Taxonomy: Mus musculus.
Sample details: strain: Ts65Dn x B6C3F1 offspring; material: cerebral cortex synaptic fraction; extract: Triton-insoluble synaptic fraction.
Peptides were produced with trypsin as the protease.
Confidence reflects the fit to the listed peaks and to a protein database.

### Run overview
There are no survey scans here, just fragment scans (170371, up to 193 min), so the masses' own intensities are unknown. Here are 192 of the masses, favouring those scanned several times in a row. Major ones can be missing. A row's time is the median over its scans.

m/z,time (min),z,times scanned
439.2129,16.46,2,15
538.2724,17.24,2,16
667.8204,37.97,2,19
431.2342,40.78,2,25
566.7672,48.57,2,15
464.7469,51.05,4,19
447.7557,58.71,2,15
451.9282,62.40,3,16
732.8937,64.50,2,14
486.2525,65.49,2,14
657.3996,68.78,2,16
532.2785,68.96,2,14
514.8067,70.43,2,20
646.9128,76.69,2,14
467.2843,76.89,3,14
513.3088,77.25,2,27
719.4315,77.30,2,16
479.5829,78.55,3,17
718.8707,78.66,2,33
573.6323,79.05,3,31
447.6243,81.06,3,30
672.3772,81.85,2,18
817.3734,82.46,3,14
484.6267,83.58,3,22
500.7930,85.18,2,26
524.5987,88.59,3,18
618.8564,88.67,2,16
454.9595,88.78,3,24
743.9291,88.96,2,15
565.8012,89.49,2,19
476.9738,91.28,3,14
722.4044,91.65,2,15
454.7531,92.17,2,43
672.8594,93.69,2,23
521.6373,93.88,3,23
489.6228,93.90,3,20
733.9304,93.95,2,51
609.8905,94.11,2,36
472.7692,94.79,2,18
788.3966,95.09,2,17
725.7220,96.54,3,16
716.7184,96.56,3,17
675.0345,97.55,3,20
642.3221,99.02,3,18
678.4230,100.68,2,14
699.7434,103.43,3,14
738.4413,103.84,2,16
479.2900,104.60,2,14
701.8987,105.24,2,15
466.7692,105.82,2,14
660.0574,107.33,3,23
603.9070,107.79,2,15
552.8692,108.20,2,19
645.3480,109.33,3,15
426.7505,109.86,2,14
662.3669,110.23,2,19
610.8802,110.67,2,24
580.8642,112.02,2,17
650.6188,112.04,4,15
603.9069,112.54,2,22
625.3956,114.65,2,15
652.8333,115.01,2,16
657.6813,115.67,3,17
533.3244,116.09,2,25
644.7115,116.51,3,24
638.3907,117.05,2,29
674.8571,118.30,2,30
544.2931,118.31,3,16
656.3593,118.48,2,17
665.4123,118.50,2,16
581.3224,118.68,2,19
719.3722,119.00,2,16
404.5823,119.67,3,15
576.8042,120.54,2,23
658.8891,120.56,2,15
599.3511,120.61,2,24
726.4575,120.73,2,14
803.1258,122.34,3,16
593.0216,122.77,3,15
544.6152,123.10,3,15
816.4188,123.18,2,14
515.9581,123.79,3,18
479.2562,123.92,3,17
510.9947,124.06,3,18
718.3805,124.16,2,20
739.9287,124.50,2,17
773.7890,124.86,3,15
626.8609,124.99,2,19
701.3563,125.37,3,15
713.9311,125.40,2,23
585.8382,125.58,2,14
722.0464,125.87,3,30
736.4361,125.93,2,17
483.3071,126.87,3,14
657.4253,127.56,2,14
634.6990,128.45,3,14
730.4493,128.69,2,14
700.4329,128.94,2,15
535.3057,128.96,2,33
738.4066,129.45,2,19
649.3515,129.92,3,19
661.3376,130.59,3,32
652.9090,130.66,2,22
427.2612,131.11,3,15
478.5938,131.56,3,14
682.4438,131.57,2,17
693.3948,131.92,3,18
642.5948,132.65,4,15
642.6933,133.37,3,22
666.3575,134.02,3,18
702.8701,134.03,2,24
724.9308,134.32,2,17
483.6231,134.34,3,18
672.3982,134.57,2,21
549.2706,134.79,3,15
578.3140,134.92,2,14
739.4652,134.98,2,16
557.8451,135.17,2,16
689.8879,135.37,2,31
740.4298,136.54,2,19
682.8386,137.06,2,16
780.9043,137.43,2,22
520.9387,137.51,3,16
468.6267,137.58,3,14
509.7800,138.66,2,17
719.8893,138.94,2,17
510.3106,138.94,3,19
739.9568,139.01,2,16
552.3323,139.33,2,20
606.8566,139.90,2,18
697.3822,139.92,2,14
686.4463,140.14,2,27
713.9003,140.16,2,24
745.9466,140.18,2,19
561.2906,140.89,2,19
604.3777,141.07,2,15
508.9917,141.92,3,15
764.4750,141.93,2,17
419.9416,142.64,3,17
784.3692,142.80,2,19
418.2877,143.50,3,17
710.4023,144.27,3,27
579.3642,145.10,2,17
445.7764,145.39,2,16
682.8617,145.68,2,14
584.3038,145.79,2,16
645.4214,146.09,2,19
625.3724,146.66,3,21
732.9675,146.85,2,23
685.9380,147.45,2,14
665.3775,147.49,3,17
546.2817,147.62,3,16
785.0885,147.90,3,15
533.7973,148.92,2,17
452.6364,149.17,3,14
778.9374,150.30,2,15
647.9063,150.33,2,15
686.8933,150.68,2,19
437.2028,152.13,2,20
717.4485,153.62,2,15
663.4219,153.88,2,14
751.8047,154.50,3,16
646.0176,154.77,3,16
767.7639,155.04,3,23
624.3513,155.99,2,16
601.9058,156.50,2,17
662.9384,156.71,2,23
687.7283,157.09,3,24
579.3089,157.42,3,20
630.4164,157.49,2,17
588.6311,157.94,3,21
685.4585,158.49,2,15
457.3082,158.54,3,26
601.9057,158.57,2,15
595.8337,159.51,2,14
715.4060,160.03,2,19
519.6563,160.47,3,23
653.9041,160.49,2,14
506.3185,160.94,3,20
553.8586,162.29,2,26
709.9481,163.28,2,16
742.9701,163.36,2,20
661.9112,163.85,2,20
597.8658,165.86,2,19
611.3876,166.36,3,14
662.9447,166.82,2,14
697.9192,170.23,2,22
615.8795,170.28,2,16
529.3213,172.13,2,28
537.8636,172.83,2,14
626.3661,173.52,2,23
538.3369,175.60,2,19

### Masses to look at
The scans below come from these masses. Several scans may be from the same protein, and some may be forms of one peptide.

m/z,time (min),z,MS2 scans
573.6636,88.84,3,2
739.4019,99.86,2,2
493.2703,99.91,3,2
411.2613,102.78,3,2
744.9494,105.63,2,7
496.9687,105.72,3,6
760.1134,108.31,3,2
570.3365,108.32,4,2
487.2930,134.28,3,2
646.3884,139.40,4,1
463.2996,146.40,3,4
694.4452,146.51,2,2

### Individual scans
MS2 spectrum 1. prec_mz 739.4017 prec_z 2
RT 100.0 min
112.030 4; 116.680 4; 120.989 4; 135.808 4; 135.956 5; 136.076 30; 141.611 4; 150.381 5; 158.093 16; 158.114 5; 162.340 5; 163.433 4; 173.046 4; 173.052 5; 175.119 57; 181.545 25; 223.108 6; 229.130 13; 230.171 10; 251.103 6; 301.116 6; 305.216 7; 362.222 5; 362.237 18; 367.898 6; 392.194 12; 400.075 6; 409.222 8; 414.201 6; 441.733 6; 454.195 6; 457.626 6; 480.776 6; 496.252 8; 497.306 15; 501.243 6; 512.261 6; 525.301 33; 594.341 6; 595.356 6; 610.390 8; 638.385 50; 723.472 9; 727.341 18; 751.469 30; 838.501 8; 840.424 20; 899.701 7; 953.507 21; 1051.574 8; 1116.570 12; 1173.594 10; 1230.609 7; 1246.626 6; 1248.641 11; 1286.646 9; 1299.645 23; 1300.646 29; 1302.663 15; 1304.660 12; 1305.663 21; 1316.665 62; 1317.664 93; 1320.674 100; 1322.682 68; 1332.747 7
Assignments:
- immonium Y, 136.076
- y(1)-NH3, 158.093
- y(1), 175.119
- y(2)-NH3, 229.130
- cleaved tag, 305.216
- b(1), 362.237
- y(3)-NH3, 392.194
- y(3), 409.222
- y(4), 496.252
- a(2), 497.306
- b(2), 525.301
- a(3), 610.390
- b(3), 638.385
- a(4), 723.472
- y(7), 727.341
- b(4), 751.469
- b(5), 838.501
- y(8), 840.424
- y(9), 953.507
- b(8)-H2O, 1051.574
- y(10), 1116.570
Best match: (+304.21)-GYLISGSSYAR (confidence 99%)

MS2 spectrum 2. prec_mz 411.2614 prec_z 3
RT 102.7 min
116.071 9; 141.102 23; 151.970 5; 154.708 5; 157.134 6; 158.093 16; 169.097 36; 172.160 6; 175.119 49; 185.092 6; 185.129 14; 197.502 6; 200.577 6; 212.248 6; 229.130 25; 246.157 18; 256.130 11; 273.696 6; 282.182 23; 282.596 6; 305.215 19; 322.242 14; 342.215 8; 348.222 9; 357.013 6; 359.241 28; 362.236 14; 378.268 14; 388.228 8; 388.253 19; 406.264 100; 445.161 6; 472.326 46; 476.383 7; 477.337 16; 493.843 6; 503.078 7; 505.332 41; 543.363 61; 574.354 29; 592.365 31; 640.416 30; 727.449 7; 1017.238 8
Assignments:
- int PA-CO, 141.102
- int AL-CO, 157.134
- y(1)-NH3, 158.093
- int PA, 169.097
- y(1), 175.119
- int SP, 185.092
- int AL, 185.129
- y(2)-NH3, 229.130
- y(2), 246.157
- int SPA, 256.130
- int PAL, 282.182
- cleaved tag, 305.215
- y(3)-NH3, 342.215
- y(3), 359.241
- a(1), 378.268
- b(1), 406.264
- y(4), 472.326
- a(2), 477.337
- b(2), 505.332
- y(5), 543.363
- b(3)-H2O, 574.354
- b(3), 592.365
- y(6), 640.416
- y(7), 727.449
Best match: (+304.21)-TVSPALIAR (confidence 99%)

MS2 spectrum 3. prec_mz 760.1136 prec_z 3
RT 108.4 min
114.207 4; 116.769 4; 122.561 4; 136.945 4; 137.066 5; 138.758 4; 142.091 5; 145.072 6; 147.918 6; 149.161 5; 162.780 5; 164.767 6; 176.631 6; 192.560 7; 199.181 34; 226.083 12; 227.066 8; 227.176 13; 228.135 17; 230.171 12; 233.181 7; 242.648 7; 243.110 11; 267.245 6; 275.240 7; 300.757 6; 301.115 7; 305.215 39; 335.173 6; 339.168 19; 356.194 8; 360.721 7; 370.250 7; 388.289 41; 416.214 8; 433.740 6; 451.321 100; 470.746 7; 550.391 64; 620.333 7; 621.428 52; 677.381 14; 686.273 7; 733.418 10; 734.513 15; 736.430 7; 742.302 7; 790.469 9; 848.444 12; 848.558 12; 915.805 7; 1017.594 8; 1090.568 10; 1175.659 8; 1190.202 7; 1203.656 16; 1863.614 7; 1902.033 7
Assignments:
- a(2), 199.181
- b(2), 227.176
- int VQ, 228.135
- int QN, 243.110
- int NGE, 301.115
- cleaved tag, 305.215
- int QNL, 356.194
- y(1), 451.321
- y(2), 550.391
- y(3), 621.428
- int EDK(+304.21), 677.381
- int K(+304.21)NGE, 733.418
- y(4), 734.513
- int LEDK(+304.21), 790.469
- y(5), 848.558
- b(6), 1017.594
- a(8), 1175.659
- b(8), 1203.656
Best match: LLEDK(+304.21)NGEVQNLAVK(+304.21) (confidence 99%)

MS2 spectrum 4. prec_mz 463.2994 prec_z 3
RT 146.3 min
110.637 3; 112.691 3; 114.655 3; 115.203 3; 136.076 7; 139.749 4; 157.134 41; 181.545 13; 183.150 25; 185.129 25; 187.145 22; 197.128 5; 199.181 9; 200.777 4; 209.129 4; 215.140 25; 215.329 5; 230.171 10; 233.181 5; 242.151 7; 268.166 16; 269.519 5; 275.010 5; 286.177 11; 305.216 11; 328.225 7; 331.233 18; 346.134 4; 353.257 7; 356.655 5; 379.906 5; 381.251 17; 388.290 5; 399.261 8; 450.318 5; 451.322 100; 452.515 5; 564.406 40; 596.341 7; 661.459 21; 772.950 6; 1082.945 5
Assignments:
- a(2), 157.134
- b(2), 185.129
- int LT-CO, 187.145
- int LT-H2O, 197.128
- int LT, 215.140
- int IAG, 242.151
- b(3)-H2O, 268.166
- b(3), 286.177
- cleaved tag, 305.216
- int LTL, 328.225
- y(3)++, 331.233
- b(4)-H2O, 381.251
- b(4), 399.261
- y(1), 451.322
- y(2), 564.406
- y(3), 661.459
Best match: ALTLIAGSPLK(+304.21) (confidence 99%)

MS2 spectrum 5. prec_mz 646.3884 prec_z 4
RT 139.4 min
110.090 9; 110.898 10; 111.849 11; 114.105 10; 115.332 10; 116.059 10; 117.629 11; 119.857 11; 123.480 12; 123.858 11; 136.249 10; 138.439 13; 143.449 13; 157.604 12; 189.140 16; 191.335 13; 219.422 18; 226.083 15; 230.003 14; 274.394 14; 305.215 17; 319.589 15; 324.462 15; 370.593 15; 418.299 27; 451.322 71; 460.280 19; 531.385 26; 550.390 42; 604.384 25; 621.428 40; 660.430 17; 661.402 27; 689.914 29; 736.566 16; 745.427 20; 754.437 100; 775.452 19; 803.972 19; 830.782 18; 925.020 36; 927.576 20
Against scan 3, this peptide measures about 304.21 Da heavier. Shared peaks include that scan's y(1), y(2) and y(3). Moved by the same mass: that scan's b(2) to 531.385.
Assignments:
- cleaved tag, 305.215
- b(1), 418.299
- y(1), 451.322
- b(2), 531.385
- y(2), 550.390
- b(5)++, 604.384
- y(3), 621.428
- b(3), 660.430
- b(6)++, 661.402
- b(7)++, 689.914
- b(8)-H2O++, 745.427
- b(8)++, 754.437
- b(4), 775.452
- b(9)++, 803.972
- b(11)++, 925.020
Best match: (+304.21)-LLEDK(+304.21)NGEVQNLAVK(+304.21) (confidence 99%)

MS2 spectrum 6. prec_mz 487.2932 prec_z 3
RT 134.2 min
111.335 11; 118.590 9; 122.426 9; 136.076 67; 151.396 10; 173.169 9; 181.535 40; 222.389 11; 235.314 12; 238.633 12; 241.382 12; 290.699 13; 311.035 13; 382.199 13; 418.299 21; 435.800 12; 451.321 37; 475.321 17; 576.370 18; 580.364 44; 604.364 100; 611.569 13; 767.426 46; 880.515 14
Assignments:
- immonium Y, 136.076
- b(1), 418.299
- y(1), 451.321
- b(2), 475.321
- a(3), 576.370
- y(2), 580.364
- b(3), 604.364
- b(4), 767.426
- b(5), 880.515
Best match: (+304.21)-IGEYLEK(+304.21) (confidence 99%)

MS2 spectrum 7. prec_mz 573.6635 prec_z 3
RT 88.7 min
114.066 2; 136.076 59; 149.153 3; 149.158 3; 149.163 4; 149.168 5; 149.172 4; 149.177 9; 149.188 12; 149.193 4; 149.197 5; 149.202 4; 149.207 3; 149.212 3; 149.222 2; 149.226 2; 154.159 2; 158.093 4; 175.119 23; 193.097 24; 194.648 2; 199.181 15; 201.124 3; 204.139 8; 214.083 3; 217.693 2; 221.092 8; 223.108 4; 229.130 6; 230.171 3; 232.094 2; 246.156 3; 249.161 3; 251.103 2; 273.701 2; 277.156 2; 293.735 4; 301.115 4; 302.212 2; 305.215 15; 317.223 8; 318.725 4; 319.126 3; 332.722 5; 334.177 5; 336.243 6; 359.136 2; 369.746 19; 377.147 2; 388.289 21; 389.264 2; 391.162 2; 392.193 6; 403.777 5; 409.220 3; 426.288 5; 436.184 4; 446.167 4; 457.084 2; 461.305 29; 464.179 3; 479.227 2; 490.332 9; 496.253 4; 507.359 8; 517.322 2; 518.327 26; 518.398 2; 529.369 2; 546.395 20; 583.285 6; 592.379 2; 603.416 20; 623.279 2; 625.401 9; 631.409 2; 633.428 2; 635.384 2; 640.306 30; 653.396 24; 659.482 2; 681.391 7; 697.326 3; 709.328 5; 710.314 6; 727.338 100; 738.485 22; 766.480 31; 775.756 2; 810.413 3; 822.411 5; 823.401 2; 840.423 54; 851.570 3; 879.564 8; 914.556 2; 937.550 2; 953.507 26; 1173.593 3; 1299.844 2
Against scan 1, the neutral mass is about 241.18 Da heavier. Recurring here: that scan's y(1), y(3), y(4), y(7), y(8) and y(9). Shifted by that mass: scan 1's b(1) to 603.416 (b(3) here), b(2) to 766.480 (b(4) here), b(3) to 879.564 (b(5) here).
Assignments:
- immonium Y, 136.076
- y(1)-NH3, 158.093
- y(1), 175.119
- int GY-CO, 193.097
- int IS, 201.124
- int SGS-H2O, 214.083
- int GY, 221.092
- int SY-CO, 223.108
- y(2)-NH3, 229.130
- int SGS, 232.094
- y(2), 246.156
- int YL-CO, 249.161
- int SY, 251.103
- b(2)++, 273.701
- int YL, 277.156
- b(3)++, 302.212
- cleaved tag, 305.215
- int SGSS, 319.126
- int GYL, 334.177
- y(3)-NH3, 392.193
- y(3), 409.220
- y(4)-NH3, 479.227
- int K(+304.21)G, 490.332
- y(4), 496.253
- a(2), 518.398
- b(2)-NH3, 529.369
- b(2), 546.395
- y(5), 583.285
- b(3), 603.416
- y(6)-NH3, 623.279
- y(6), 640.306
- int K(+304.21)GY, 653.396
- y(7)-H2O, 709.328
- y(7)-NH3, 710.314
- y(7), 727.338
- a(4), 738.485
- b(4), 766.480
- y(8)-H2O, 822.411
- y(8)-NH3, 823.401
- y(8), 840.423
- a(5), 851.570
- b(5), 879.564
- y(9), 953.507
- y(11), 1173.593
Best match: LK(+304.21)GYLISGSSYAR (confidence 99%)

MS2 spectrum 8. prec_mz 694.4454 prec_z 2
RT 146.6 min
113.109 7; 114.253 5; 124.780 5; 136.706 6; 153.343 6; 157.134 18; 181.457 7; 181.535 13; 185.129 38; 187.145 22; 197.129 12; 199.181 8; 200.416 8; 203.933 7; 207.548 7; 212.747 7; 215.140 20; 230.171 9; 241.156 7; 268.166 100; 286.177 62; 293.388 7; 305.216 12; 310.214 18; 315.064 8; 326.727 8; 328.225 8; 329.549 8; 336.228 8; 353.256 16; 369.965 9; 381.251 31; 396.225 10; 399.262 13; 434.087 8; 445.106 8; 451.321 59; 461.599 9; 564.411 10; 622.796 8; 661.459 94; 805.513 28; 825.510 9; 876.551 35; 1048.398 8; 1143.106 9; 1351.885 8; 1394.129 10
Same neutral mass as scan 4, at another charge and at about the same time. Recurring here: scan 4's b(2), b(3), b(4), y(1), y(2) and y(3).
Assignments:
- a(2), 157.134
- b(2), 185.129
- int LT-CO, 187.145
- int LT-H2O, 197.129
- int LT, 215.140
- b(3)-H2O, 268.166
- b(3), 286.177
- cleaved tag, 305.216
- int LTL-H2O, 310.214
- int LTL, 328.225
- b(4)-H2O, 381.251
- b(4), 399.262
- y(1), 451.321
- y(2), 564.411
- y(3), 661.459
- y(5), 805.513
- y(6), 876.551
Best match: ALTLIAGSPLK(+304.21) (confidence 99%)

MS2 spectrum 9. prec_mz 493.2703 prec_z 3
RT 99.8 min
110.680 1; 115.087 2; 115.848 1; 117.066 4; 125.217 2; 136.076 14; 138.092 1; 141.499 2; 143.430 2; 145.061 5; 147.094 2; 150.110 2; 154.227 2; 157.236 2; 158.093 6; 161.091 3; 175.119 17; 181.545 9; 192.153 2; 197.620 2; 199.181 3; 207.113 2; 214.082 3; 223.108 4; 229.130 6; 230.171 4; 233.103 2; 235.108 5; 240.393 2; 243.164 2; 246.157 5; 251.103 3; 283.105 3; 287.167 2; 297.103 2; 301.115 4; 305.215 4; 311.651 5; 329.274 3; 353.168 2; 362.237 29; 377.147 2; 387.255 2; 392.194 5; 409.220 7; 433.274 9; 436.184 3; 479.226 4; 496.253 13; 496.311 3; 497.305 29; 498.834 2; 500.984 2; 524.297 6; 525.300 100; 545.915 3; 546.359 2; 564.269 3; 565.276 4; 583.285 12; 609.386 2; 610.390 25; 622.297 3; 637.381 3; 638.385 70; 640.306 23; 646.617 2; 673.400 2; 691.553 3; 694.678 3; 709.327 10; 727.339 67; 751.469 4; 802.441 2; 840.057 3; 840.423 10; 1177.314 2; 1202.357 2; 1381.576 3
The same neutral mass as scan 1, at another charge and at about the same time. Shared peaks include scan 1's b(2), b(3), b(4), y(1), y(3), y(4), y(7) and y(8).
Assignments:
- int SG-CO, 117.066
- immonium Y, 136.076
- int SG, 145.061
- y(1)-NH3, 158.093
- y(1), 175.119
- int YA-CO, 207.113
- int SY-CO, 223.108
- y(2)-NH3, 229.130
- int YA, 235.108
- y(2), 246.157
- int SY, 251.103
- cleaved tag, 305.215
- y(6)-H2O++, 311.651
- b(1), 362.237
- y(3)-NH3, 392.194
- y(3), 409.220
- y(4)-NH3, 479.226
- y(4), 496.253
- a(2), 497.305
- b(2), 525.300
- y(5)-H2O, 565.276
- y(5), 583.285
- a(3), 610.390
- y(6)-H2O, 622.297
- b(3), 638.385
- y(6), 640.306
- y(7)-H2O, 709.327
- y(7), 727.339
- b(4), 751.469
- y(8), 840.423
Best match: (+304.21)-GYLISGSSYAR (confidence 99%)

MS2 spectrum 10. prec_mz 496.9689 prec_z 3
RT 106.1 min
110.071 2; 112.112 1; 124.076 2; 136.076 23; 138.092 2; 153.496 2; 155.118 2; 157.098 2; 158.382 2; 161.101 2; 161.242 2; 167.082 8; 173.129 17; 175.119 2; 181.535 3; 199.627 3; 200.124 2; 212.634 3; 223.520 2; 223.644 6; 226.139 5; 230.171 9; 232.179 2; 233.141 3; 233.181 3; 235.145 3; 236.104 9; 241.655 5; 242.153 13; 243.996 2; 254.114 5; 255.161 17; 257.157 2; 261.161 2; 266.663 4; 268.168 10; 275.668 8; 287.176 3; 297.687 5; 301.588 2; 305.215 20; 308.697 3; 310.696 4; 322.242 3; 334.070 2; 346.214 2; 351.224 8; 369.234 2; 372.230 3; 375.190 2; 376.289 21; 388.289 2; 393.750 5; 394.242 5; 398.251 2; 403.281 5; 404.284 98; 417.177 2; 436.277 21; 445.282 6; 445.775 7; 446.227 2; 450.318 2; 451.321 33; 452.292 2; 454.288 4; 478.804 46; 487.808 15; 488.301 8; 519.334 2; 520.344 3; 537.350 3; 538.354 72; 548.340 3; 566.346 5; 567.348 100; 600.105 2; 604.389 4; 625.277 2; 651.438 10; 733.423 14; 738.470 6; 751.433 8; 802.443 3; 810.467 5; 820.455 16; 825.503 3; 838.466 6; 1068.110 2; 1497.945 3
Assignments:
- immonium Y, 136.076
- cleaved tag, 305.215
- int SSLS, 375.190
- a(1), 376.289
- b(1), 404.284
- y(1), 451.321
- y(2)-H2O, 520.344
- y(2), 538.354
- b(2), 567.348
- y(3), 651.438
- b(4)-H2O, 733.423
- y(4), 738.470
- b(4), 751.433
- a(5), 810.467
- b(5)-H2O, 820.455
- y(5), 825.503
- b(5), 838.466
Best match: (+304.21)-VYPSSLSK(+304.21) (confidence 99%)

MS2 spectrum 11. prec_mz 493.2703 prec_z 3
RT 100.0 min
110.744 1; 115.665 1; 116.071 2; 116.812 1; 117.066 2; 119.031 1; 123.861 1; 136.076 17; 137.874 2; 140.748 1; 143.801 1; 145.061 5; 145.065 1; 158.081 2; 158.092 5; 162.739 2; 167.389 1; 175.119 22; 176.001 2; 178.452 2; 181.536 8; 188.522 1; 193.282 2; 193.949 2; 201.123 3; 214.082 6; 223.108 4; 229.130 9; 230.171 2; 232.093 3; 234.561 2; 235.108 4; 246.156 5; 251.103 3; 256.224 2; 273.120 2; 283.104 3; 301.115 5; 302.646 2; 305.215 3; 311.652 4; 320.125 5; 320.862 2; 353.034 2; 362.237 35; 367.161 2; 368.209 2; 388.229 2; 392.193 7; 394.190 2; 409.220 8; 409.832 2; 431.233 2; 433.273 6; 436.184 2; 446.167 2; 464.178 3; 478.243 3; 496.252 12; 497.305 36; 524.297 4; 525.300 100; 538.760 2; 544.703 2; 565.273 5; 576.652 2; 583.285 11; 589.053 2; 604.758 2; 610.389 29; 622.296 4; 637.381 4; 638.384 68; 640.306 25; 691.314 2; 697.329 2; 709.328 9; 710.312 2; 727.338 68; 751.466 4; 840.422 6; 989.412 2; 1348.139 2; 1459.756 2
Same precursor as scan 9 and at about the same time. Shared peaks include that scan's y(1), y(2), y(3), y(4), y(5), y(6), y(7) and y(8).
Assignments:
- int SG-CO, 117.066
- immonium Y, 136.076
- int SG, 145.061
- y(1)-NH3, 158.092
- y(1), 175.119
- int IS, 201.123
- int SGS-H2O, 214.082
- int SY-CO, 223.108
- y(2)-NH3, 229.130
- int SGS, 232.093
- int YA, 235.108
- y(2), 246.156
- int SY, 251.103
- cleaved tag, 305.215
- y(6)-H2O++, 311.652
- b(1), 362.237
- y(3)-NH3, 392.193
- y(3), 409.220
- y(4)-H2O, 478.243
- y(4), 496.252
- a(2), 497.305
- b(2), 525.300
- y(5)-H2O, 565.273
- y(5), 583.285
- a(3), 610.389
- y(6)-H2O, 622.296
- b(3), 638.384
- y(6), 640.306
- y(7)-H2O, 709.328
- y(7)-NH3, 710.312
- y(7), 727.338
- b(4), 751.466
- y(8), 840.422
Best match: (+304.21)-GYLISGSSYAR (confidence 99%)

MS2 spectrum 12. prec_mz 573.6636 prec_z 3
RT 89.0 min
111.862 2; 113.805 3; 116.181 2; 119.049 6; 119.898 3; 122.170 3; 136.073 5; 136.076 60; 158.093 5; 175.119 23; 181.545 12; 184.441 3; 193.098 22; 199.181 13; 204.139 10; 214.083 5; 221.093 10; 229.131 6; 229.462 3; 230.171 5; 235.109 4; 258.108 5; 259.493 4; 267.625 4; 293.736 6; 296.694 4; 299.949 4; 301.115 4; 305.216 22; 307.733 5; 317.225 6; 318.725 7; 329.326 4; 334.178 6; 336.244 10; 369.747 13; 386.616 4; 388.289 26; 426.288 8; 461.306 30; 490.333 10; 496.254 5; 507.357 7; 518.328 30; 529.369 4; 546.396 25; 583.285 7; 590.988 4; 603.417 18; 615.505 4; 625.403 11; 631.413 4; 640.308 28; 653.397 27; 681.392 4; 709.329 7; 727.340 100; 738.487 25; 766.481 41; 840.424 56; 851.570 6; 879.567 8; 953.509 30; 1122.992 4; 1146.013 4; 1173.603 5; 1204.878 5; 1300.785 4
Same precursor as scan 7 and at about the same time. Recurring here: that scan's y(1), y(4), y(5), y(6), y(7), y(8), y(9) and y(11).
Assignments:
- immonium Y, 136.076
- y(1)-NH3, 158.093
- y(1), 175.119
- int GY-CO, 193.098
- int GY, 221.093
- y(2)-NH3, 229.131
- int YA, 235.109
- cleaved tag, 305.216
- int GYL, 334.178
- int K(+304.21)G, 490.333
- y(4), 496.254
- b(2)-NH3, 529.369
- b(2), 546.396
- y(5), 583.285
- b(3), 603.417
- y(6), 640.308
- int K(+304.21)GY, 653.397
- y(7)-H2O, 709.329
- y(7), 727.340
- a(4), 738.487
- b(4), 766.481
- y(8), 840.424
- a(5), 851.570
- b(5), 879.567
- y(9), 953.509
- y(11), 1173.603
Best match: LK(+304.21)GYLISGSSYAR (confidence 99%)

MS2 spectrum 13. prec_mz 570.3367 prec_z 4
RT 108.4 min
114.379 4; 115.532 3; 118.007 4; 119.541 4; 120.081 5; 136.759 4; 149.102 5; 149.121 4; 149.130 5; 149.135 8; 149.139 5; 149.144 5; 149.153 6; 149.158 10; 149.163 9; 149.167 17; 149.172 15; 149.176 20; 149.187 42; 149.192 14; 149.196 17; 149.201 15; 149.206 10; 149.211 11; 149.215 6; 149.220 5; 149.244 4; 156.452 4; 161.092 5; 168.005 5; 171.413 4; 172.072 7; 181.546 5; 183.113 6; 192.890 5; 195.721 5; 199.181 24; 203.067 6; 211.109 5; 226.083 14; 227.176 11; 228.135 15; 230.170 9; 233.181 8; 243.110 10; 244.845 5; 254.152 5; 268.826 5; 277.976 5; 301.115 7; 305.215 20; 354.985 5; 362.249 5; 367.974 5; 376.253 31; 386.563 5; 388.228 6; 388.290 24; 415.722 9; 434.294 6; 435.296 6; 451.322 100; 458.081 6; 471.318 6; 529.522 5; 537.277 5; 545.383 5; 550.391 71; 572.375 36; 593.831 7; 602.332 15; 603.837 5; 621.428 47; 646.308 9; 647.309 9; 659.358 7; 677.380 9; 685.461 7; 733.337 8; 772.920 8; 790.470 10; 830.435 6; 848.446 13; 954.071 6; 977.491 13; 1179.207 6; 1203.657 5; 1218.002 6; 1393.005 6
The same neutral mass as scan 3, at another charge and at about the same time. Shared peaks include scan 3's b(2), b(8), y(1), y(2) and y(3).
Assignments:
- a(2), 199.181
- b(2), 227.176
- int NGE, 301.115
- cleaved tag, 305.215
- y(1)-NH3, 434.294
- y(1), 451.322
- y(2), 550.391
- b(8)++, 602.332
- y(3), 621.428
- int EDK(+304.21), 677.380
- b(11)++, 772.920
- int LEDK(+304.21), 790.470
- b(8), 1203.657
Best match: LLEDK(+304.21)NGEVQNLAVK(+304.21) (confidence 90%)

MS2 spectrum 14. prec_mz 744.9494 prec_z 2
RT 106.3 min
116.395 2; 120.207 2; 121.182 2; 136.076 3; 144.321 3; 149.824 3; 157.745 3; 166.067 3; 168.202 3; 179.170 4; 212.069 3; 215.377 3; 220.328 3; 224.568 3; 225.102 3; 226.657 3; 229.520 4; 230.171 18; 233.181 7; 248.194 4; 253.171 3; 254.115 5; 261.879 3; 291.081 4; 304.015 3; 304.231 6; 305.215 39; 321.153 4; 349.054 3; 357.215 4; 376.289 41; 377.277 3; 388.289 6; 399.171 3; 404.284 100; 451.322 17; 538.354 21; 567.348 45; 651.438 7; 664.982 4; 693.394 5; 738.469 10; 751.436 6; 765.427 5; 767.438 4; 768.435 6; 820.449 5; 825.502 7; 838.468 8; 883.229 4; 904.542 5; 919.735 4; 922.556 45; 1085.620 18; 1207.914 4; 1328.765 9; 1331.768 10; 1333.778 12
The same neutral mass as scan 10, in a different charge state and at about the same time. Recurring here: scan 10's b(2), b(4), b(5), y(1), y(2), y(3), y(4) and y(5).
Assignments:
- immonium Y, 136.076
- cleaved tag, 305.215
- a(1), 376.289
- b(1), 404.284
- y(1), 451.322
- y(2), 538.354
- b(2), 567.348
- y(3), 651.438
- y(4), 738.469
- b(4), 751.436
- b(5)-H2O, 820.449
- y(5), 825.502
- b(5), 838.468
- y(6)-H2O, 904.542
- y(6), 922.556
- y(7), 1085.620
Best match: (+304.21)-VYPSSLSK(+304.21) (confidence 99%)

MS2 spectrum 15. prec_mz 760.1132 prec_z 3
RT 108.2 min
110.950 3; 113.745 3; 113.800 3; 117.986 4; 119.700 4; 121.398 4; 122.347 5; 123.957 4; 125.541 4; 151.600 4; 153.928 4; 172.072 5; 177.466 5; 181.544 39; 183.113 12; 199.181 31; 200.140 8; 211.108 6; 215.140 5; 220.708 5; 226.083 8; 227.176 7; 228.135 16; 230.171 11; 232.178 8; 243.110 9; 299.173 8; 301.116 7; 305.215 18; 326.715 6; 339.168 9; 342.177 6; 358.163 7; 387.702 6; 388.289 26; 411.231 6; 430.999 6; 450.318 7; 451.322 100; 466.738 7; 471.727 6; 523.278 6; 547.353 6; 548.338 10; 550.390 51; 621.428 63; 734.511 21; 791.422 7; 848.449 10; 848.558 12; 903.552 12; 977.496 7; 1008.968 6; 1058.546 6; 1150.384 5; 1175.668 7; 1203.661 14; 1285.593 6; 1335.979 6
Same neutral mass as scan 13, at another charge and at about the same time. The peaks in common include scan 13's b(2), b(8), y(1), y(2) and y(3).
Assignments:
- int NG, 172.072
- a(2), 199.181
- int VQ-CO, 200.140
- b(2), 227.176
- int VQ, 228.135
- int QN, 243.110
- int NLA, 299.173
- int NGE, 301.116
- cleaved tag, 305.215
- int VQN, 342.177
- int LED, 358.163
- y(1), 451.322
- int K(+304.21)N, 547.353
- int DK(+304.21), 548.338
- y(2), 550.390
- y(3), 621.428
- y(4), 734.511
- int EDK(+304.21)N, 791.422
- y(5), 848.558
- b(5), 903.552
- a(8), 1175.668
- b(8), 1203.661
Best match: LLEDK(+304.21)NGEVQNLAVK(+304.21) (confidence 99%)

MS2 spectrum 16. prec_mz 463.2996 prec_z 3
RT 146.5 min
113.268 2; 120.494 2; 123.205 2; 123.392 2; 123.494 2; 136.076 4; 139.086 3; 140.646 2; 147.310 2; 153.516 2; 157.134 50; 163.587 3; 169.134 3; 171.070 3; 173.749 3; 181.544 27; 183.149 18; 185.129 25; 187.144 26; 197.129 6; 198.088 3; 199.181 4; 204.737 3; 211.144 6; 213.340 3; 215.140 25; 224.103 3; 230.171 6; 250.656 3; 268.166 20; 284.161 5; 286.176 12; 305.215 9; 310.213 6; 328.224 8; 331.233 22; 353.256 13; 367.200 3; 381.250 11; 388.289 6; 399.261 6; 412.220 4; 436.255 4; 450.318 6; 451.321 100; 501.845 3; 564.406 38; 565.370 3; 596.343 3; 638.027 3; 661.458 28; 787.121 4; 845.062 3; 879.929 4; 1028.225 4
The same precursor as scan 4 and at about the same time. The peaks in common include that scan's b(2), b(3), b(4), y(1), y(2), y(3) and y(3)++.
Assignments:
- a(2), 157.134
- int PL-CO, 183.149
- b(2), 185.129
- int LT-CO, 187.144
- int LT-H2O, 197.129
- int PL, 211.144
- int LT, 215.140
- b(3)-H2O, 268.166
- b(3), 286.176
- cleaved tag, 305.215
- int LTL-H2O, 310.213
- int LTL, 328.224
- y(3)++, 331.233
- b(4)-H2O, 381.250
- b(4), 399.261
- y(1), 451.321
- y(2), 564.406
- b(6)-H2O, 565.370
- y(3), 661.458
Best match: ALTLIAGSPLK(+304.21) (confidence 99%)

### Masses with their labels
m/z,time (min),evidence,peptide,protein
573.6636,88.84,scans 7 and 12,LK(+304.21)GYLISGSSYAR,Cand1
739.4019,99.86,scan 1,(+304.21)-GYLISGSSYAR,Cand1
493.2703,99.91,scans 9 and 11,(+304.21)-GYLISGSSYAR,Cand1
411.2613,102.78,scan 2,(+304.21)-TVSPALIAR,Cand1
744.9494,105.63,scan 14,(+304.21)-VYPSSLSK(+304.21),Cand1
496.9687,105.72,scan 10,(+304.21)-VYPSSLSK(+304.21),Cand1
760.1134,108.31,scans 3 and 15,LLEDK(+304.21)NGEVQNLAVK(+304.21),Cand1
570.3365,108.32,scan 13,LLEDK(+304.21)NGEVQNLAVK(+304.21),Cand1
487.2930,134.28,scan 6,(+304.21)-IGEYLEK(+304.21),Cand1
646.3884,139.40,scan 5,(+304.21)-LLEDK(+304.21)NGEVQNLAVK(+304.21),Cand1
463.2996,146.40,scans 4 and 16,ALTLIAGSPLK(+304.21),Cand1
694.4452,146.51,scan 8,ALTLIAGSPLK(+304.21),Cand1

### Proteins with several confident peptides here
- Scans 1, 2, 3, 4, 5, 6, 7, 8, 9, 10, 11, 12, 13, 14, 15 and 16: 7 peptides of Cullin-associated NEDD8-dissociated protein 1 (Cand1, Q6ZQ38). These scans cover residues 56-70, 249-255, 374-382, 631-641, 722-729 and 970-982 of its 1230 residues.